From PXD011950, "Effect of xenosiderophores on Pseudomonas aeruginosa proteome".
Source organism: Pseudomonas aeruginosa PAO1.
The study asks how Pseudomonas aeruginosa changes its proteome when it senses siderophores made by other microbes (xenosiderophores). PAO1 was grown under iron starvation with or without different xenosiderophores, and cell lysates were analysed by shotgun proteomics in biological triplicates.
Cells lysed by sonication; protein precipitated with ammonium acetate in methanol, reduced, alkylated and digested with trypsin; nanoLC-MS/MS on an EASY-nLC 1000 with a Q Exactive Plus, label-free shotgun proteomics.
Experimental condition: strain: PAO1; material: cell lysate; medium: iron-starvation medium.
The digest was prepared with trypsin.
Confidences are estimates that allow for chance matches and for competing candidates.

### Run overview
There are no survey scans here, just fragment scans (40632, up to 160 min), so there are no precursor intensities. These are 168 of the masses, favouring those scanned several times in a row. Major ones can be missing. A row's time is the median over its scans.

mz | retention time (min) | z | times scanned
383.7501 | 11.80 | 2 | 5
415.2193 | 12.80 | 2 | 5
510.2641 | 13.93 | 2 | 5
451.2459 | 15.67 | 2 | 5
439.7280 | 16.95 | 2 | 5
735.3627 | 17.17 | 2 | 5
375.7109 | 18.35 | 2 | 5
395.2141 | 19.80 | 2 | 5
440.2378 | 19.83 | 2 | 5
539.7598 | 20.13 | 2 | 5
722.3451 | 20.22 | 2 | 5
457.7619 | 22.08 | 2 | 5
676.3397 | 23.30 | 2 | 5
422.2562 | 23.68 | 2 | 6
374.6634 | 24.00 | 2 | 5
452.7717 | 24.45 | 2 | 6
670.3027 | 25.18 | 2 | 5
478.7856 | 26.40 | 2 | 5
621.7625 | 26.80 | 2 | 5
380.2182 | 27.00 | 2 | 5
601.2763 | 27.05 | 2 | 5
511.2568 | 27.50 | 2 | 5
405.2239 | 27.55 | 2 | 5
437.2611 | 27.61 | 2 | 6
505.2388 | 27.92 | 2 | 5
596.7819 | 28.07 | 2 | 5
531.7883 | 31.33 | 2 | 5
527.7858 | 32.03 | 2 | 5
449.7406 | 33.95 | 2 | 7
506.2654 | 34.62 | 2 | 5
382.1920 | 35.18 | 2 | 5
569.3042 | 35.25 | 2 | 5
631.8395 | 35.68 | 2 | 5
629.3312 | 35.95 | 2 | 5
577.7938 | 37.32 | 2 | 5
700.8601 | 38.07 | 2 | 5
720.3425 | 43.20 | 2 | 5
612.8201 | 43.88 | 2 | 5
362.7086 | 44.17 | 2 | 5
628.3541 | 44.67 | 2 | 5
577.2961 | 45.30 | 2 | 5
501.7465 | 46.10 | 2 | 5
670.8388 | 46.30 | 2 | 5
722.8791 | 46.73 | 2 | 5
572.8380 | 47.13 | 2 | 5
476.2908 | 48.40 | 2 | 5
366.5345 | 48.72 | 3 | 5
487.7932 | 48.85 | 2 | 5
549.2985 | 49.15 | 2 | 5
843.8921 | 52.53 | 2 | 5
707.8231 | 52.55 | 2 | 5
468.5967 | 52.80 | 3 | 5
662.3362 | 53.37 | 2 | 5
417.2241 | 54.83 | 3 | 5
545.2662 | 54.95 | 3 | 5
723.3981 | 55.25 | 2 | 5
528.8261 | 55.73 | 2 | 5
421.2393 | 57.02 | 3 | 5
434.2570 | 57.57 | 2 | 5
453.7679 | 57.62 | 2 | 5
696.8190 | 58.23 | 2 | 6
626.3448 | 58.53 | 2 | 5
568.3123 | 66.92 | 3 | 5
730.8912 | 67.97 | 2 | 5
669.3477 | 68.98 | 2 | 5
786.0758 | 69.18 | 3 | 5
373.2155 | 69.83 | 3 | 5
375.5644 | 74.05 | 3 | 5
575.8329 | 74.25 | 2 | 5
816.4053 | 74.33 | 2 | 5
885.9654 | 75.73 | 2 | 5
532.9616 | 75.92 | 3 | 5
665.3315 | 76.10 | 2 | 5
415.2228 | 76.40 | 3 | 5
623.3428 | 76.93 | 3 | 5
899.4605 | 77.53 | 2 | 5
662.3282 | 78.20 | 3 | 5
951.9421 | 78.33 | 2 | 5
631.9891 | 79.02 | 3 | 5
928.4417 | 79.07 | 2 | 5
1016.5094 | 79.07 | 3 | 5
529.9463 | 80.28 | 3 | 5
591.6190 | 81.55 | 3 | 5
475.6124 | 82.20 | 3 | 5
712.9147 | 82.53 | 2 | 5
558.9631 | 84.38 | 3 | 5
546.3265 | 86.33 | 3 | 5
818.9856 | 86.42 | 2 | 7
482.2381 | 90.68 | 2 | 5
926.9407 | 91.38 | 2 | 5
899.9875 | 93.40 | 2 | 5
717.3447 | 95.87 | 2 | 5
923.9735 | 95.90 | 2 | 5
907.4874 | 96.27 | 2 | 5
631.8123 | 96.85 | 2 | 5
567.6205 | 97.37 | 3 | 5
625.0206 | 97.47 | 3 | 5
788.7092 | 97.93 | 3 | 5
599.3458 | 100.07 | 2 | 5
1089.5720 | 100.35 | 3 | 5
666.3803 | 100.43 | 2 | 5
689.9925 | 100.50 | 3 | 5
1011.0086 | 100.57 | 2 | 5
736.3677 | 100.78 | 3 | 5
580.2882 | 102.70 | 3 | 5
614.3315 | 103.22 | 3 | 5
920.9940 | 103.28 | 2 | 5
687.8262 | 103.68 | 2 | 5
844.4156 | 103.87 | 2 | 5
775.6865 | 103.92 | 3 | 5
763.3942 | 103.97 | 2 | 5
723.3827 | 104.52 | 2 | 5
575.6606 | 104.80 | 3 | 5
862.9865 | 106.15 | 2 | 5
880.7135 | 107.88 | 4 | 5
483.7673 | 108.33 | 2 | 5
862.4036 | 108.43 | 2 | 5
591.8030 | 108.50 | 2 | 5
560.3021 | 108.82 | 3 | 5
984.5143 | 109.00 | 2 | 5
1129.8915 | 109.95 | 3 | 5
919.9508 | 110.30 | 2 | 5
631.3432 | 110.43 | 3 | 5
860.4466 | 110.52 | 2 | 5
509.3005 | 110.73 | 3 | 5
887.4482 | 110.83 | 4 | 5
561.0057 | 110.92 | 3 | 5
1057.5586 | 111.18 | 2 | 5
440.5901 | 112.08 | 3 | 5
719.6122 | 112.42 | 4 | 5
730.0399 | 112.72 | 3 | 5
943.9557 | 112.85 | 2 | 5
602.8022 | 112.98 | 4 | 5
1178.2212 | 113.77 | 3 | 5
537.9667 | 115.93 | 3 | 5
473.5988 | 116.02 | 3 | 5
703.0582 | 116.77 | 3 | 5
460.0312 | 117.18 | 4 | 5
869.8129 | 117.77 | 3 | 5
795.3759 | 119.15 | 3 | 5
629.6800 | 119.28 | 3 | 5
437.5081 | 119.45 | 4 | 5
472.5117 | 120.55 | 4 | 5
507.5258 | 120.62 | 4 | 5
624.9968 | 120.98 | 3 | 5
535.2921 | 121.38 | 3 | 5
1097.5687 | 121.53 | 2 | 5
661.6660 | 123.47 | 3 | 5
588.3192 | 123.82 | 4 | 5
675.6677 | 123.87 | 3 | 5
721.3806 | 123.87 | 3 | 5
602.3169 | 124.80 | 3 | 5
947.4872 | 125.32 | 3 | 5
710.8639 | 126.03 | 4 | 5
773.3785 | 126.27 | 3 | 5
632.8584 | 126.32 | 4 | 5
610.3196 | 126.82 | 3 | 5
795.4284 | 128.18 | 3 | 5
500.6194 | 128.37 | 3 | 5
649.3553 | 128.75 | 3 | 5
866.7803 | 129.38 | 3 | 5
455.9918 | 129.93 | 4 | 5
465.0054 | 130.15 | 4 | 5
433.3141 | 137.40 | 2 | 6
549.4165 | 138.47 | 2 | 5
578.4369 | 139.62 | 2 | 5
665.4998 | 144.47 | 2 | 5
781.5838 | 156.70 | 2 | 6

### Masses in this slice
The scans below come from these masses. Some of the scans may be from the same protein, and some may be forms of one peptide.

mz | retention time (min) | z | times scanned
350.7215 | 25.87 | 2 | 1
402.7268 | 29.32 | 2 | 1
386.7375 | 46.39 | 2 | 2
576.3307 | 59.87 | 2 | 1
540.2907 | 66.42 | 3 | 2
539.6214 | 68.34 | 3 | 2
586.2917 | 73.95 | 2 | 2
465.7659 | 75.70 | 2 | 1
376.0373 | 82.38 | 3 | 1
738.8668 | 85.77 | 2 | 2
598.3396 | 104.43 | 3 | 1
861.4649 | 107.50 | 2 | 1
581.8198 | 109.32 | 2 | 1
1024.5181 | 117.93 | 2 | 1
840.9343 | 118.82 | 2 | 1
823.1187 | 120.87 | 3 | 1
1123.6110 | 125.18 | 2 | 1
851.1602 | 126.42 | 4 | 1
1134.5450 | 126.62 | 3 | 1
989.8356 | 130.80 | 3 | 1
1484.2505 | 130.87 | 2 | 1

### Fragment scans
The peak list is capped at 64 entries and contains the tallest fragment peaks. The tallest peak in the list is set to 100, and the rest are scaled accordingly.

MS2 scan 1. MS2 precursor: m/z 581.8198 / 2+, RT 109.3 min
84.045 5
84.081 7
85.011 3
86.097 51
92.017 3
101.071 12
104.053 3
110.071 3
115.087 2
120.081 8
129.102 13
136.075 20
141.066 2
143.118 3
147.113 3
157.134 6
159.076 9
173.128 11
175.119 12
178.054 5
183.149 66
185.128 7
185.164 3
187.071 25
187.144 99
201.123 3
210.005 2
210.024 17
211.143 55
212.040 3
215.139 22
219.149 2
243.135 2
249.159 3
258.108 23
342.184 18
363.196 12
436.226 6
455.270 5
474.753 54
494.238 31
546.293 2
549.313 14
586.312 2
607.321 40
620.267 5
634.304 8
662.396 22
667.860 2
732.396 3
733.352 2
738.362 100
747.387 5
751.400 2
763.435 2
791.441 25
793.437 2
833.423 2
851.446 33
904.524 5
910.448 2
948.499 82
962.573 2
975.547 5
Top hit: TLPLMLMSTR
Confidence: 0.99
Other possibilities: none in contention
Source protein: 5-oxoprolinase subunit A 2 (pxpA2, Q9I203)
Interpreted peaks: 86.097 [imm L/I]; 104.053 [imm M]; 175.119 [y1]; 183.149 [LP-CO internal]; 187.144 [a2]; 211.143 [LP internal]; 215.139 [b2]; 342.184 [PLM internal]; 363.196 [y3]; 455.270 [LPLM internal]; 474.753 [y8²⁺]; 494.238 [y4]; 586.312 [PLMLM internal]; 607.321 [y5]; 738.362 [y6]; 851.446 [y7]; 948.499 [y8]
Likely co-fragmented peptide: GEALELINFR (2+), giving 187.071 [b2]; 258.108 [b3]; 436.226 [y3]; 549.313 [y4]; 662.396 [y5]; 791.441 [y6]; 904.524 [y7]

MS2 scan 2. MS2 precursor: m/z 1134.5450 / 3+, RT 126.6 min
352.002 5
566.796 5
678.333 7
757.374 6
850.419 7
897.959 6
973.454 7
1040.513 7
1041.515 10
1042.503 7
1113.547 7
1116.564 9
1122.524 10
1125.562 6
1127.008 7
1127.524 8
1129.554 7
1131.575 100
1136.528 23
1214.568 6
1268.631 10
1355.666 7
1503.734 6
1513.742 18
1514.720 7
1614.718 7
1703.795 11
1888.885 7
Top hit: AVENGADRIDTAISSMAWGTSHPGTESMVAALR
Confidence: 0.60
Other possibilities: none in contention
Source protein: Probable transcarboxylase subunit (PA5435, Q9HTD1), if the peptide is right
Interpreted peaks: 678.333 [y13²⁺]; 757.374 [y15²⁺]; 850.419 [y16²⁺]; 973.454 [b19²⁺]; 1041.515 [b10]; 1127.008 [b22-H2O²⁺]; 1127.524 [b22-NH3²⁺]; 1131.575 [y11]; 1268.631 [y12]; 1355.666 [y13]; 1513.742 [y15]; 1614.718 [b16-NH3]; 1888.885 [b18]

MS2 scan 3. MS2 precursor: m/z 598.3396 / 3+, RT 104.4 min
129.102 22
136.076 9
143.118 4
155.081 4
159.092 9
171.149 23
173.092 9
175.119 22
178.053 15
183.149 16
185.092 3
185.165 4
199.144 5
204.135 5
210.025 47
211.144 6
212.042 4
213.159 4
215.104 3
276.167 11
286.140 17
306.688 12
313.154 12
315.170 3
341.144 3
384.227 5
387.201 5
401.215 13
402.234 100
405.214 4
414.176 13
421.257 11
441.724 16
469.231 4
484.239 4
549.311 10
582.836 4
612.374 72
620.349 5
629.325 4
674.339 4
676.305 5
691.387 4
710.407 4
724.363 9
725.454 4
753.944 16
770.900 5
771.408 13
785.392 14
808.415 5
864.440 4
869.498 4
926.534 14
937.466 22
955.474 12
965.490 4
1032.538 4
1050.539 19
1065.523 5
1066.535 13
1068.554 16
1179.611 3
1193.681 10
Top hit: EAGTLKPEELLPIPTGK
Confidence: 0.90
Other possibilities: none in contention
Source protein: Probable transcarboxylase subunit (PA5435, Q9HTD1)
Interpreted peaks: 129.102 [y1-H2O]; 173.092 [a2]; 204.135 [y2]; 306.688 [y6²⁺]; 341.144 [b4-H2O]; 384.227 [y4-H2O]; 402.234 [y4]; 469.231 [b9-H2O²⁺]; 484.239 [KPEE internal]; 612.374 [y6]; 725.454 [y7]; 808.415 [b8-H2O]; 937.466 [b9-H2O]; 955.474 [b9]; 1050.539 [b10-H2O]; 1068.554 [b10]; 1193.681 [y11]
Likely co-fragmented peptide: VVFEHITTGDAAQFVR (3+), giving 175.119 [y1]; 199.144 [b2]; 421.257 [y3]; 549.311 [y4]; 620.349 [y5]; 691.387 [y6]

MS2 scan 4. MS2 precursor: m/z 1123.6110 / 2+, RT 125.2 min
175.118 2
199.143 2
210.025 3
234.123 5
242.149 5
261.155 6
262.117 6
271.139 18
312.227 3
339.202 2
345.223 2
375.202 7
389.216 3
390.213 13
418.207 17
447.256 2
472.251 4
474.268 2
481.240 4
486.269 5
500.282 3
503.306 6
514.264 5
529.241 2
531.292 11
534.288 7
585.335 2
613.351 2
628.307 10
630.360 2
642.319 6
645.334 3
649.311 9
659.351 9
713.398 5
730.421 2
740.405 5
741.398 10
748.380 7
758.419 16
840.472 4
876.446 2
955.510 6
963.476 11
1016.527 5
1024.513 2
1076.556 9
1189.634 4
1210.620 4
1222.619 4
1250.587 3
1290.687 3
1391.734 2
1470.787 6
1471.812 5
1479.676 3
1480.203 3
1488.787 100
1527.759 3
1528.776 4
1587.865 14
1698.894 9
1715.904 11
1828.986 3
Top hit: GVNFIQVPTTLLSQVDSSVGGK
Confidence: 0.99
Other possibilities: none in contention
Source protein: 3-dehydroquinate synthase (aroB, P34002)
Interpreted peaks: 234.123 [NF-CO internal]; 242.149 [IQ internal]; 261.155 [y3]; 262.117 [NF internal]; 271.139 [b3]; 375.202 [NFI internal]; 389.216 [FIQ internal]; 390.213 [a4]; 418.207 [b4]; 447.256 [y5]; 474.268 [VNFI internal]; 514.264 [b5-NH3]; 531.292 [b5]; 534.288 [y6]; 613.351 [PTTLLS internal]; 642.319 [b6-NH3]; 649.311 [y7]; 659.351 [b6]; 730.421 [a7]; 740.405 [b7-H2O]; 741.398 [b7-NH3]; 748.380 [y8]; 758.419 [b7]; 876.446 [y9]; 963.476 [y10]; 1076.556 [y11]; 1189.634 [y12]; 1290.687 [y13]; 1391.734 [y14]; 1470.787 [y15-H2O]; 1488.787 [y15]; 1587.865 [y16]; 1698.894 [y17-NH3]; 1715.904 [y17]; 1828.986 [y18]

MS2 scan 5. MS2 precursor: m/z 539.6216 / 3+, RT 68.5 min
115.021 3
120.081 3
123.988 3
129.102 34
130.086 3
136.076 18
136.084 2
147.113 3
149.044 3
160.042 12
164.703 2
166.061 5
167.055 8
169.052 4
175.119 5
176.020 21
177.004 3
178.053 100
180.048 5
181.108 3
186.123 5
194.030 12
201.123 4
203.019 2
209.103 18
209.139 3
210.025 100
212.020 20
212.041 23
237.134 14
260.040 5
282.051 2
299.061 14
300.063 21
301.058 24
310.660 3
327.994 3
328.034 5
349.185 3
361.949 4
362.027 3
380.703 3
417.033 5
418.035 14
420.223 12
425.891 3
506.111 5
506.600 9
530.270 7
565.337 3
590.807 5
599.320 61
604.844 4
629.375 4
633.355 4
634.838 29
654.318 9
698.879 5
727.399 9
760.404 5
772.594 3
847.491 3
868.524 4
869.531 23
Top hit: YGKAPGEVNEQLRR
Confidence: 0.90
Other possibilities: none in contention
Source protein: Probable transcarboxylase subunit (PA5435, Q9HTD1)
Interpreted peaks: 136.076 [imm Y]; 175.119 [y1]; 349.185 [b3]; 420.223 [b4]; 590.807 [y10-NH3²⁺]; 599.320 [y10²⁺]; 634.838 [y11²⁺]; 698.879 [y12²⁺]; 727.399 [y13²⁺]

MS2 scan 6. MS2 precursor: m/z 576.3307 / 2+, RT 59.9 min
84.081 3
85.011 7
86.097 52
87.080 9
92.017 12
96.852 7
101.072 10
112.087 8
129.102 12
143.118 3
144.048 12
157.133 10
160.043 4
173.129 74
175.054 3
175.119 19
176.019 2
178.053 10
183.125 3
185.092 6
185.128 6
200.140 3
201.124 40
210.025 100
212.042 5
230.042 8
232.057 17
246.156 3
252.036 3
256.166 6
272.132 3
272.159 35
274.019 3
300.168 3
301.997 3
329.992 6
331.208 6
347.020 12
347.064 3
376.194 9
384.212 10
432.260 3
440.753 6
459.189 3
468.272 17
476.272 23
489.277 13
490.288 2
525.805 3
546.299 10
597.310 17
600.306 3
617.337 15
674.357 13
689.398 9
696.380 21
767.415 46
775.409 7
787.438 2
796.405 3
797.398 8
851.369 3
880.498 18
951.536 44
Top hit: TVALAVEHGVR
Confidence: 0.99
Other possibilities: none in contention
Source protein: 5-oxoprolinase subunit A 2 (pxpA2, Q9I203)
Interpreted peaks: 86.097 [imm L/I]; 112.087 [imm R-NH3]; 157.133 [AL-CO internal]; 173.129 [a2]; 175.119 [y1]; 185.128 [AL internal]; 201.124 [b2]; 256.166 [ALA internal]; 272.159 [b3]; 331.208 [y3]; 384.212 [y7²⁺]; 440.753 [y8²⁺]; 468.272 [y4]; 476.272 [y9²⁺]; 489.277 [b10²⁺]; 525.805 [y10²⁺]; 597.310 [y5]; 696.380 [y6]; 767.415 [y7]; 880.498 [y8]; 951.536 [y9]

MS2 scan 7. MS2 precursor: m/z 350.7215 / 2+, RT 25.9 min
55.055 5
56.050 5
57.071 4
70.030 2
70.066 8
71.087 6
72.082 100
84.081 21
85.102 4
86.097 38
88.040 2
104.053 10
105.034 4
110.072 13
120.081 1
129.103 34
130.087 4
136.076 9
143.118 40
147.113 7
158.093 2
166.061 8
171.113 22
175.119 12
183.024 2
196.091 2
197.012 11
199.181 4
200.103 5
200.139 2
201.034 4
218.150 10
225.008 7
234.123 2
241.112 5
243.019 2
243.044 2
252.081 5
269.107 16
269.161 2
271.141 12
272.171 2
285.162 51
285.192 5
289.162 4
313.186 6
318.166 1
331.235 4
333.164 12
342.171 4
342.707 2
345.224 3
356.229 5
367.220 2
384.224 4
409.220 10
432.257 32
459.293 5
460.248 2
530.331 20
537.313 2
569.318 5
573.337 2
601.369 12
Top hit: VAAGAIAK
Confidence: 0.99
Other possibilities: none in contention
Source protein: Chorismate synthase (aroC, Q9I344)
Interpreted peaks: 72.082 [imm V]; 84.081 [imm K-NH3]; 86.097 [imm L/I]; 129.103 [y1-H2O]; 130.087 [y1-NH3]; 143.118 [a2]; 147.113 [y1]; 171.113 [b2]; 200.103 [AAG internal]; 200.139 [y2-H2O]; 218.150 [y2]; 271.141 [AAGA internal]; 313.186 [AGAI internal]; 331.235 [y3]; 459.293 [y5]; 530.331 [y6]; 601.369 [y7]

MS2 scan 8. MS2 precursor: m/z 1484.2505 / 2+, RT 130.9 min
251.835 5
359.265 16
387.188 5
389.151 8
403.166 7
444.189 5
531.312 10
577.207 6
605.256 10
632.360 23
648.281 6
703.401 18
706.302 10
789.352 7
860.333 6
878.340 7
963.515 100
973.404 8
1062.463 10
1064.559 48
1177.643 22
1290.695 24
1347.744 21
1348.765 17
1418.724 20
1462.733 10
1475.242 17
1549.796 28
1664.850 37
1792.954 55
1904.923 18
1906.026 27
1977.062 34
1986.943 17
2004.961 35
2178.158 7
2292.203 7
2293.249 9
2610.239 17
Top hit: AMADMGVDSIAIKDMAGLLTPYATGDLVK
Confidence: 0.99
Other possibilities: none in contention
Source protein: Probable transcarboxylase subunit (PA5435, Q9HTD1)
Interpreted peaks: 359.265 [y3]; 387.188 [DSIA internal]; 389.151 [b4]; 403.166 [DMGV internal]; 531.312 [y5]; 577.207 [b6]; 605.256 [PYATGD internal]; 632.360 [y6]; 703.401 [y7]; 860.333 [b9-H2O]; 878.340 [b9]; 963.515 [y9]; 973.404 [b10-H2O]; 1062.463 [b11]; 1064.559 [y10]; 1177.643 [y11]; 1347.744 [y13]; 1475.242 [prec-H2O²⁺]; 1664.850 [y16]; 1792.954 [y17]; 1906.026 [y18]; 1977.062 [y19]; 1986.943 [b20-H2O]; 2004.961 [b20]; 2292.203 [y22]

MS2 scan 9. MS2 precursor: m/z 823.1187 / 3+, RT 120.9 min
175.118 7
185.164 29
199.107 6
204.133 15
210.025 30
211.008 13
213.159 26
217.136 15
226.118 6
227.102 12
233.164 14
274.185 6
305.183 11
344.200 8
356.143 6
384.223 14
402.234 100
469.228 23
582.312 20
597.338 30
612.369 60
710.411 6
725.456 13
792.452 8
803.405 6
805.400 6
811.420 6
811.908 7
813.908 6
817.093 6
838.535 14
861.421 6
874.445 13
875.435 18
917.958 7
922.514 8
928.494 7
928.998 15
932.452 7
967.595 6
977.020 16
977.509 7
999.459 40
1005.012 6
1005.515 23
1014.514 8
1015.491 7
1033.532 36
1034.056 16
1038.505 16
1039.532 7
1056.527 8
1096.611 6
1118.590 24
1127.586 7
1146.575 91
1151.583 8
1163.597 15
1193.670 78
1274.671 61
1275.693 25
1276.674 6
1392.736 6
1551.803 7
Against scan 3, this peptide measures about 674.34 Da heavier. Recurring here: that scan's y2, y4, y6, y7 and y11.
Top hit: FLEEREAGTLKPEELLPIPTGK
Confidence: 0.99
Other possibilities: none in contention
Source protein: Probable transcarboxylase subunit (PA5435, Q9HTD1)
Interpreted peaks: 199.107 [PT internal]; 204.133 [y2]; 227.102 [PE internal]; 233.164 [a2]; 305.183 [y3]; 356.143 [PEE internal]; 384.223 [y4-H2O]; 402.234 [y4]; 469.228 [PEEL internal]; 582.312 [PEELL internal]; 597.338 [y11²⁺]; 612.369 [y6]; 725.456 [y7]; 838.535 [y8]; 875.435 [b7]; 928.494 [b16²⁺]; 928.998 [b16²⁺ iso1]; 932.452 [b8]; 967.595 [y9]; 977.020 [b17²⁺]; 1015.491 [b9-H2O]; 1096.611 [y10]; 1146.575 [b10]; 1193.670 [y11]; 1274.671 [b11]

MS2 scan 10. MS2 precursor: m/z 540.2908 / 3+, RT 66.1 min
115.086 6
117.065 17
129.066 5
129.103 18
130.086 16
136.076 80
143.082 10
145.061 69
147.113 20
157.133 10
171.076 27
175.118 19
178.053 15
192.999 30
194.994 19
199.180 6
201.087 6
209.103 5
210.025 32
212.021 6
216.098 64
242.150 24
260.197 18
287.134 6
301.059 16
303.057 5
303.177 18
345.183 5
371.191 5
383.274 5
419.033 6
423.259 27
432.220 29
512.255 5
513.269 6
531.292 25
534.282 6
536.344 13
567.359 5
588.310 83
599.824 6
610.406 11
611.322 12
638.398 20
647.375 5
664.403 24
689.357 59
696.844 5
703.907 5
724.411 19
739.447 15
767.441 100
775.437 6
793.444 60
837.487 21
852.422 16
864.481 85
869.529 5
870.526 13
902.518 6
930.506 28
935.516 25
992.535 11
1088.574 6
Top hit: IIRPSAEYTGVEQR
Confidence: 0.99
Other possibilities: none in contention
Source protein: Citrate synthase (prpC, Q9I5E3)
Interpreted peaks: 136.076 [imm Y]; 175.118 [y1]; 199.180 [a2]; 303.177 [y2]; 345.183 [y6²⁺]; 383.274 [b3]; 432.220 [y3]; 531.292 [y4]; 534.282 [prec-H2O³⁺]; 567.359 [b5]; 588.310 [y5]; 610.406 [a6]; 638.398 [b6]; 689.357 [y6]; 696.844 [y12²⁺]; 739.447 [a7]; 767.441 [b7]; 852.422 [y7]; 930.506 [b8]; 1088.574 [b10]
Likely co-fragmented peptide: SGAAEQLYLK (2+), giving 145.061 [b2]; 147.113 [y1]; 216.098 [b3]; 260.197 [y2]; 287.134 [b4]; 423.259 [y3]; 536.344 [y4]; 664.403 [y5]; 793.444 [y6]; 864.481 [y7]; 935.516 [y8]; 992.535 [y9]

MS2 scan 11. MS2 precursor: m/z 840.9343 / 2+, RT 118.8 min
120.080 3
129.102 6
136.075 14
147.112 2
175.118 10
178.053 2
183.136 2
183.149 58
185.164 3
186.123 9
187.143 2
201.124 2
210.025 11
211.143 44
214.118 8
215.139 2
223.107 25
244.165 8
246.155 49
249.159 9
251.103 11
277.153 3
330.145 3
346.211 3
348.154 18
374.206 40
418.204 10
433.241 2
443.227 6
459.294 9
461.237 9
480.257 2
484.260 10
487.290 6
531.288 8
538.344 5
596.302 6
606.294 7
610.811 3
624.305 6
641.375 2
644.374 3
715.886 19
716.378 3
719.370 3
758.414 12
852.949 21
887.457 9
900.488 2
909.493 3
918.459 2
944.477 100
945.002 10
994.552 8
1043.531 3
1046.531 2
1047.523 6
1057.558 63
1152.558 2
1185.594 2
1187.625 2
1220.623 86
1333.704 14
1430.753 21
Top hit: SYPIYIGENLLGDAR
Confidence: 0.99
Other possibilities: none in contention
Source protein: 3-dehydroquinate synthase (aroB, P34002)
Interpreted peaks: 136.075 [imm Y]; 175.118 [y1]; 183.149 [PI-CO internal]; 211.143 [PI internal]; 223.107 [a2]; 246.155 [y2]; 249.159 [IY-CO internal]; 251.103 [b2]; 277.153 [IY internal]; 330.145 [b3-H2O]; 348.154 [b3]; 374.206 [YPI internal]; 418.204 [y4]; 433.241 [a4]; 443.227 [b4-H2O]; 461.237 [b4]; 487.290 [PIYI internal]; 531.288 [y5]; 596.302 [a5]; 606.294 [b5-H2O]; 610.811 [y11²⁺]; 624.305 [b5]; 644.374 [y6]; 715.886 [y13²⁺]; 719.370 [b6-H2O]; 758.414 [y7]; 887.457 [y8]; 944.477 [y9]; 1057.558 [y10]; 1220.623 [y11]; 1333.704 [y12]; 1430.753 [y13]

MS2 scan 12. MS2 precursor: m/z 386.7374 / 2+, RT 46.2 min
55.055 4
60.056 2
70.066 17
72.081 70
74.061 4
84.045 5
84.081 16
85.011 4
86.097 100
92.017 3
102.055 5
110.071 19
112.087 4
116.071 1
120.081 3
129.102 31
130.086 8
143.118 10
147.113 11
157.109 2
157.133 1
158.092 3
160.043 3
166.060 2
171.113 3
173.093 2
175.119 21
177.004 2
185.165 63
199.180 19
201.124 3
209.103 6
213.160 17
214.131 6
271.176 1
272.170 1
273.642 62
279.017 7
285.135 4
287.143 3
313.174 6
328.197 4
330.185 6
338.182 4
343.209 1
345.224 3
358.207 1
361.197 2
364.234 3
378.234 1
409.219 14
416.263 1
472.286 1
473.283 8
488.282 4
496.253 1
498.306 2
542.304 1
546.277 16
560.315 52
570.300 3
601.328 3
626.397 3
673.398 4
Top hit: VLSGAGLR
Confidence: 0.99
Other possibilities: none in contention
Source protein: Citrate synthase (prpC, Q9I5E3)
Interpreted peaks: 72.081 [imm V]; 86.097 [imm L/I]; 112.087 [imm R-NH3]; 143.118 [GL-CO internal]; 157.109 [y1-H2O]; 158.092 [y1-NH3]; 171.113 [GL internal]; 175.119 [y1]; 185.165 [a2]; 201.124 [LS internal]; 213.160 [b2]; 271.176 [y2-NH3]; 328.197 [y3-NH3]; 345.224 [y3]; 416.263 [y4]; 473.283 [y5]; 542.304 [y6-H2O]; 560.315 [y6]; 673.398 [y7]

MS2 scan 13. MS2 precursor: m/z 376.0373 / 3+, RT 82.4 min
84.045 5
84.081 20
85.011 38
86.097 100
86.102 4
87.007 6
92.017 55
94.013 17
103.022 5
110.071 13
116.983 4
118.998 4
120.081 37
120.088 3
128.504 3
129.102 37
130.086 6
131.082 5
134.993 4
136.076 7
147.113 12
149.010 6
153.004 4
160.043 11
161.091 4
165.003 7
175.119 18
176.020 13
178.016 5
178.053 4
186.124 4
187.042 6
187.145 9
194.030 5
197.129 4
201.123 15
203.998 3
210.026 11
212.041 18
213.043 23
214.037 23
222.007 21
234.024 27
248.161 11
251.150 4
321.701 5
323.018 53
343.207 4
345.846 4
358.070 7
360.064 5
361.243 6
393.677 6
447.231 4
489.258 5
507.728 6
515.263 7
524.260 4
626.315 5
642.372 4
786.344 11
Top hit: no confident match

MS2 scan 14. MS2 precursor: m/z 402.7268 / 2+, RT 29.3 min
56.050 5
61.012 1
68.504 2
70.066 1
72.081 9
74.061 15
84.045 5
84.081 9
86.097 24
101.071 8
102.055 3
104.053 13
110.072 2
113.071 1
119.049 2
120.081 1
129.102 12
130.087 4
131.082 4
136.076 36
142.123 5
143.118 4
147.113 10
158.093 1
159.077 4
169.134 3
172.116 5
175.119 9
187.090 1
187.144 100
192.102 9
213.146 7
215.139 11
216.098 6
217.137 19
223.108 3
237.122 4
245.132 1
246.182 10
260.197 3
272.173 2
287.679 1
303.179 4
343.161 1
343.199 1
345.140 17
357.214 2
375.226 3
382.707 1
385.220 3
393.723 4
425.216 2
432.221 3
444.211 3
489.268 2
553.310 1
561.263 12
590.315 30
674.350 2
Top hit: TITNEVK
Confidence: 0.99
Other possibilities: none in contention
Source protein: Probable transcarboxylase subunit (PA5435, Q9HTD1)
Interpreted peaks: 72.081 [imm V]; 74.061 [a1]; 84.045 [imm E-H2O]; 84.081 [imm K-NH3]; 86.097 [imm L/I]; 102.055 [imm E]; 129.102 [y1-H2O]; 130.087 [y1-NH3]; 147.113 [y1]; 187.144 [a2]; 215.139 [b2]; 216.098 [TN internal]; 246.182 [y2]; 343.161 [NEV internal]; 343.199 [y6-H2O²⁺]; 345.140 [TNE internal]; 357.214 [y3-H2O]; 375.226 [y3]; 393.723 [prec-H2O²⁺]; 444.211 [TNEV internal]; 489.268 [y4]; 590.315 [y5]

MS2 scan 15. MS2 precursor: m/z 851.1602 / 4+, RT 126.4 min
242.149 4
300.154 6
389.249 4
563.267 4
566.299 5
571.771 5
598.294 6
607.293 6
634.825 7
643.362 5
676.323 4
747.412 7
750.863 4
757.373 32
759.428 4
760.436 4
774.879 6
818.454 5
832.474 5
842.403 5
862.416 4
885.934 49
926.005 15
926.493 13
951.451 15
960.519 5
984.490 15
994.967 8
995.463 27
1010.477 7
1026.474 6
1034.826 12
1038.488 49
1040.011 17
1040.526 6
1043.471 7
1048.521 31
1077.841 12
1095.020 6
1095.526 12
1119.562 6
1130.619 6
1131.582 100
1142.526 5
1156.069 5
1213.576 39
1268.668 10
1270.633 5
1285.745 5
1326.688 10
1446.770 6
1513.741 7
Top hit: AVENGADRIDTAISSMAWGTSHPGTESMVAALR
Confidence: 0.90
Other possibilities: none in contention
Source protein: Probable transcarboxylase subunit (PA5435, Q9HTD1)
Interpreted peaks: 242.149 [VAA internal]; 300.154 [b3]; 563.267 [b11-NH3²⁺]; 566.299 [y11²⁺]; 571.771 [b11²⁺]; 598.294 [b12-H2O²⁺]; 607.293 [b12²⁺]; 634.825 [y12²⁺]; 643.362 [y6-NH3]; 747.412 [y7]; 750.863 [b15²⁺]; 757.373 [y15²⁺]; 885.934 [y17²⁺]; 951.451 [y18²⁺]; 994.967 [y19²⁺]; 1034.826 [y30³⁺]; 1038.488 [y20²⁺]; 1077.841 [y31³⁺]; 1095.020 [y21²⁺]; 1095.526 [y21²⁺ iso1]; 1131.582 [y11]; 1142.526 [b11]; 1213.576 [b12]; 1513.741 [y15]

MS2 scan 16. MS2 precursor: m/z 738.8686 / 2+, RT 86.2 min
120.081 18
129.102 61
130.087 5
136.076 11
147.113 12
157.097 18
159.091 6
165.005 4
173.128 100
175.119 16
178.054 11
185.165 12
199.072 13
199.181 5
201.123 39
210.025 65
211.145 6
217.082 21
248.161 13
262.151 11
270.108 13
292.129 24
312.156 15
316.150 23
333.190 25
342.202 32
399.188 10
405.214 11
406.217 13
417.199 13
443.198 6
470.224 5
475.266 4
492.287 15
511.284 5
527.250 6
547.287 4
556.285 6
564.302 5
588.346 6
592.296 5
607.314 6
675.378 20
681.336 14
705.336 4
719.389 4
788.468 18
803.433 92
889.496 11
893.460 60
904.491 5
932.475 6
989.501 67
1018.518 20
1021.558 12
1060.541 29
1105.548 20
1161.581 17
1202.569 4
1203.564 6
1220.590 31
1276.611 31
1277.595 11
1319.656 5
Top hit: SIDTAGEPVDMITK
Confidence: 0.99
Other possibilities: none in contention
Source protein: Chorismate synthase (aroC, Q9I344)
Interpreted peaks: 129.102 [y1-H2O]; 130.087 [y1-NH3]; 147.113 [y1]; 173.128 [a2]; 199.072 [DT-H2O internal]; 201.123 [b2]; 217.082 [DT internal]; 248.161 [y2]; 312.156 [PVD internal]; 316.150 [b3]; 399.188 [b4-H2O]; 417.199 [b4]; 443.198 [PVDM internal]; 470.224 [b5-H2O]; 475.266 [y4-NH3]; 492.287 [y4]; 527.250 [b6-H2O]; 556.285 [PVDMI internal]; 607.314 [y5]; 803.433 [y7]; 932.475 [y8]; 989.501 [y9]; 1060.541 [y10]; 1161.581 [y11]; 1276.611 [y12]

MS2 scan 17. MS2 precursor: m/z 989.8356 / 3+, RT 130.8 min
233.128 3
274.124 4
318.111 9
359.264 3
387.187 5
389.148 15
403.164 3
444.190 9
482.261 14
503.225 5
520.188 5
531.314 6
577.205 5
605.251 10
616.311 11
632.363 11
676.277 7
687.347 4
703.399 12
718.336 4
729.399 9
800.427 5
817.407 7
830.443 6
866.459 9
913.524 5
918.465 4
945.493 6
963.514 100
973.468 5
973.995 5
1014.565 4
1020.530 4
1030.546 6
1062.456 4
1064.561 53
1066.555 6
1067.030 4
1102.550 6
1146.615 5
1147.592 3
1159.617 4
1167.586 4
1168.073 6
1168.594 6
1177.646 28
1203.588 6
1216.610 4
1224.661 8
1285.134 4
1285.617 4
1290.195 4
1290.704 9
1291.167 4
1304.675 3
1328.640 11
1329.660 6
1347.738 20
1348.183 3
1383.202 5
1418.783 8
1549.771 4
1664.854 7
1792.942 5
The same neutral mass as scan 8, in a different charge state and at about the same time. Recurring here: scan 8's y6, y7, y9, y10, y11, y13, y16 and y17.
Top hit: AMADMGVDSIAIKDMAGLLTPYATGDLVK
Confidence: 0.99
Other possibilities: none in contention
Source protein: Probable transcarboxylase subunit (PA5435, Q9HTD1)
Interpreted peaks: 274.124 [b3]; 318.111 [MAD internal]; 359.264 [y3]; 387.187 [DSIA internal]; 389.148 [b4]; 403.164 [DMGV internal]; 482.261 [y9²⁺]; 520.188 [b5]; 531.314 [y5]; 577.205 [b6]; 632.363 [y6]; 676.277 [b7]; 703.399 [y7]; 866.459 [y8]; 945.493 [y9-H2O]; 963.514 [y9]; 1062.456 [b11]; 1064.561 [y10]; 1146.615 [y22²⁺]; 1159.617 [y11-H2O]; 1177.646 [y11]; 1224.661 [y24²⁺]; 1285.617 [b13-H2O]; 1290.195 [y25²⁺]; 1290.704 [y25²⁺ iso1]; 1347.738 [y13]; 1383.202 [y27²⁺]; 1418.783 [y14]; 1664.854 [y16]; 1792.942 [y17]

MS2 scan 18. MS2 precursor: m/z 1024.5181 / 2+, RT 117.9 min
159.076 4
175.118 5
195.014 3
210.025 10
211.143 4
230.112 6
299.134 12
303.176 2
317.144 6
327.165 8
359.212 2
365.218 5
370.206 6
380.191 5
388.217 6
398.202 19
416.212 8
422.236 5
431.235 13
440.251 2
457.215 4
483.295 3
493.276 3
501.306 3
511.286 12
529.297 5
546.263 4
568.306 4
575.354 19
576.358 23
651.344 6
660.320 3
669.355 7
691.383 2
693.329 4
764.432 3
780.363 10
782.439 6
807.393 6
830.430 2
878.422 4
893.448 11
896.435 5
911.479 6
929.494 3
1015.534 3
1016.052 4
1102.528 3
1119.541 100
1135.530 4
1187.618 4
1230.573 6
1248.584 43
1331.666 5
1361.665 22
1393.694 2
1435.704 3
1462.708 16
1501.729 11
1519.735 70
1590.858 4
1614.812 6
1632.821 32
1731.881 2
Top hit: TGASVLGTLEPELSFDQQR
Confidence: 0.99
Other possibilities: none in contention
Source protein: Citrate synthase (prpC, Q9I5E3)
Interpreted peaks: 159.076 [b2]; 175.118 [y1]; 230.112 [b3]; 299.134 [b4-H2O]; 303.176 [y2]; 317.144 [b4]; 388.217 [a5]; 398.202 [b5-H2O]; 416.212 [b5]; 431.235 [y3]; 511.286 [b6-H2O]; 529.297 [b6]; 546.263 [y4]; 568.306 [b7-H2O]; 669.355 [b8-H2O]; 693.329 [y5]; 780.363 [y6]; 782.439 [b9-H2O]; 893.448 [y7]; 911.479 [b10-H2O]; 929.494 [b10]; 1119.541 [y9]; 1230.573 [y10-H2O]; 1248.584 [y10]; 1361.665 [y11]; 1462.708 [y12]; 1501.729 [y13-H2O]; 1519.735 [y13]; 1614.812 [y14-H2O]; 1632.821 [y14]; 1731.881 [y15]

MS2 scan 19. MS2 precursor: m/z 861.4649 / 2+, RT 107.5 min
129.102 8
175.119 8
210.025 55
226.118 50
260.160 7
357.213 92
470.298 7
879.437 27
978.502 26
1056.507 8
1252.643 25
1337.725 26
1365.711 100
Top hit: GQNADVRVDTPVLPQL
Confidence: 0.90
Other possibilities: none in contention
Source protein: Chorismate synthase (aroC, Q9I344)
Interpreted peaks: 226.118 [PQ internal]; 260.160 [y2]; 357.213 [y3]; 470.298 [y4]; 1056.507 [b10]; 1337.725 [a13]; 1365.711 [b13]

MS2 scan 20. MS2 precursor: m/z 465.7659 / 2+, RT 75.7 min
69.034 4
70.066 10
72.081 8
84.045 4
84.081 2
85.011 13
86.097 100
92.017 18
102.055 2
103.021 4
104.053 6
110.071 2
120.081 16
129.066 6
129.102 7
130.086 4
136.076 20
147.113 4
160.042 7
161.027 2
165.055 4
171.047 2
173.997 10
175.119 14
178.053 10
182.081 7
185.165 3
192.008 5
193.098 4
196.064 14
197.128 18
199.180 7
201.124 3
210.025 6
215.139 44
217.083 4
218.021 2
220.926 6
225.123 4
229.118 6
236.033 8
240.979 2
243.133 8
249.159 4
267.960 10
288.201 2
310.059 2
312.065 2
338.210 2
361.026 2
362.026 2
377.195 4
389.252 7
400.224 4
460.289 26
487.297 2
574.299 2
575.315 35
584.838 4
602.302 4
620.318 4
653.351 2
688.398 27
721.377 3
Top hit: EILDATLR
Confidence: 0.99
Other possibilities: none in contention
Source protein: 3-dehydroquinate synthase (aroB, P34002)
Interpreted peaks: 84.045 [imm E-H2O]; 86.097 [imm L/I]; 102.055 [a1]; 175.119 [y1]; 201.124 [LD-CO internal]; 215.139 [a2]; 225.123 [b2-H2O]; 229.118 [LD internal]; 243.133 [b2]; 288.201 [y2]; 338.210 [b3-H2O]; 389.252 [y3]; 460.289 [y4]; 575.315 [y5]; 688.398 [y6]

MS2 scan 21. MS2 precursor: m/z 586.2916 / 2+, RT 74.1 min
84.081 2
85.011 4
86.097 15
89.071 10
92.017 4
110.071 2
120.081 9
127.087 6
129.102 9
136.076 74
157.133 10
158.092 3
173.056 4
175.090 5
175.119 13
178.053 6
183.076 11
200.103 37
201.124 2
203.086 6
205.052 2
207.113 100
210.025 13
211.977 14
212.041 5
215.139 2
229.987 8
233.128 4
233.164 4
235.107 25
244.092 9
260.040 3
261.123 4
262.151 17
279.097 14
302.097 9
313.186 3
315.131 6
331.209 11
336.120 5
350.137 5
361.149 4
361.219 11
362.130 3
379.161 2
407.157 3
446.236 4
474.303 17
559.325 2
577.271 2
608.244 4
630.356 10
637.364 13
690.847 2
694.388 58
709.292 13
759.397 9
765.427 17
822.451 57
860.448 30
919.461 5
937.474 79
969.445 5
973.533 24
Top hit: AYDGAGYLVSR
Confidence: 0.99
Other possibilities: none in contention
Source protein: 5-oxoprolinase subunit A 2 (pxpA2, Q9I203)
Interpreted peaks: 86.097 [imm L/I]; 136.076 [imm Y]; 158.092 [y1-NH3]; 173.056 [DG internal]; 175.119 [y1]; 207.113 [a2]; 235.107 [b2]; 244.092 [DGA internal]; 262.151 [y2]; 279.097 [YD internal]; 336.120 [YDG internal]; 350.137 [b3]; 361.219 [y3]; 379.161 [a4]; 407.157 [b4]; 474.303 [y4]; 637.364 [y5]; 694.388 [y6]; 765.427 [y7]; 822.451 [y8]; 919.461 [y9-H2O]; 937.474 [y9]
Likely co-fragmented peptide: AQITEAIDGVR (2+), giving 200.103 [b2]; 313.186 [b3]; 331.209 [y3]; 446.236 [y4]; 630.356 [y6]; 759.397 [y7]; 860.448 [y8]; 973.533 [y9]

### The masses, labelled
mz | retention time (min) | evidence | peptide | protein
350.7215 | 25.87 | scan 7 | VAAGAIAK | aroC
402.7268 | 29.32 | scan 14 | TITNEVK | Probable transcarboxylase subunit (Q9HTD1)
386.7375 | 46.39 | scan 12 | VLSGAGLR | prpC
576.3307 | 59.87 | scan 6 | TVALAVEHGVR | pxpA2
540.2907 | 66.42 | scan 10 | IIRPSAEYTGVEQR | prpC
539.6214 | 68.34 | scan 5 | YGKAPGEVNEQLRR | Probable transcarboxylase subunit (Q9HTD1)
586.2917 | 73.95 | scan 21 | AYDGAGYLVSR | pxpA2
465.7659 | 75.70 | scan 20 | EILDATLR | aroB
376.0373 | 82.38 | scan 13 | unknown | -
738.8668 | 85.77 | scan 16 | SIDTAGEPVDMITK | aroC
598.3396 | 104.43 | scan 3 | EAGTLKPEELLPIPTGK | Probable transcarboxylase subunit (Q9HTD1)
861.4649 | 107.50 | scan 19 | GQNADVRVDTPVLPQL | aroC
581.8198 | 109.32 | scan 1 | TLPLMLMSTR | pxpA2
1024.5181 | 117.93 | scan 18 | TGASVLGTLEPELSFDQQR | prpC
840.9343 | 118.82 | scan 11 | SYPIYIGENLLGDAR | aroB
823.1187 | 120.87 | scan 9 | FLEEREAGTLKPEELLPIPTGK | Probable transcarboxylase subunit (Q9HTD1)
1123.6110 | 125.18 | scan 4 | GVNFIQVPTTLLSQVDSSVGGK | aroB
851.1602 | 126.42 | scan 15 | AVENGADRIDTAISSMAWGTSHPGTESMVAALR | Probable transcarboxylase subunit (Q9HTD1)
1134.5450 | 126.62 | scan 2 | AVENGADRIDTAISSMAWGTSHPGTESMVAALR (uncertain) | Probable transcarboxylase subunit (Q9HTD1), if the peptide is right
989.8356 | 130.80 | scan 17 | AMADMGVDSIAIKDMAGLLTPYATGDLVK | Probable transcarboxylase subunit (Q9HTD1)
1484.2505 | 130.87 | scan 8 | AMADMGVDSIAIKDMAGLLTPYATGDLVK | Probable transcarboxylase subunit (Q9HTD1)

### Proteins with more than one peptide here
- Scans 1, 6 and 21: 3 peptides of 5-oxoprolinase subunit A 2 (pxpA2, Q9I203). These scans cover residues 49-59, 139-148 and 173-183 of its 247 residues.
- Scans 3, 5, 8, 9, 14, 15 and 17: 6 peptides of Probable transcarboxylase subunit (PA5435, Q9HTD1). These scans cover residues 168-196, 224-256, 366-372, 379-392 and 443-464 of its 607 residues. Scan 2 may belong here too.
- Scans 4, 11 and 20: 3 peptides of 3-dehydroquinate synthase (aroB, P34002). These scans cover residues 12-26, 119-140 and 348-355 of its 368 residues.
- Scans 7, 16 and 19: 3 peptides of Chorismate synthase (aroC, Q9I344). These scans cover residues 135-142, 303-316 and 348-363 of its 363 residues.
- Scans 10, 12 and 18: 3 peptides of Citrate synthase (prpC, Q9I5E3). These scans cover residues 6-13, 102-120 and 354-367 of its 375 residues.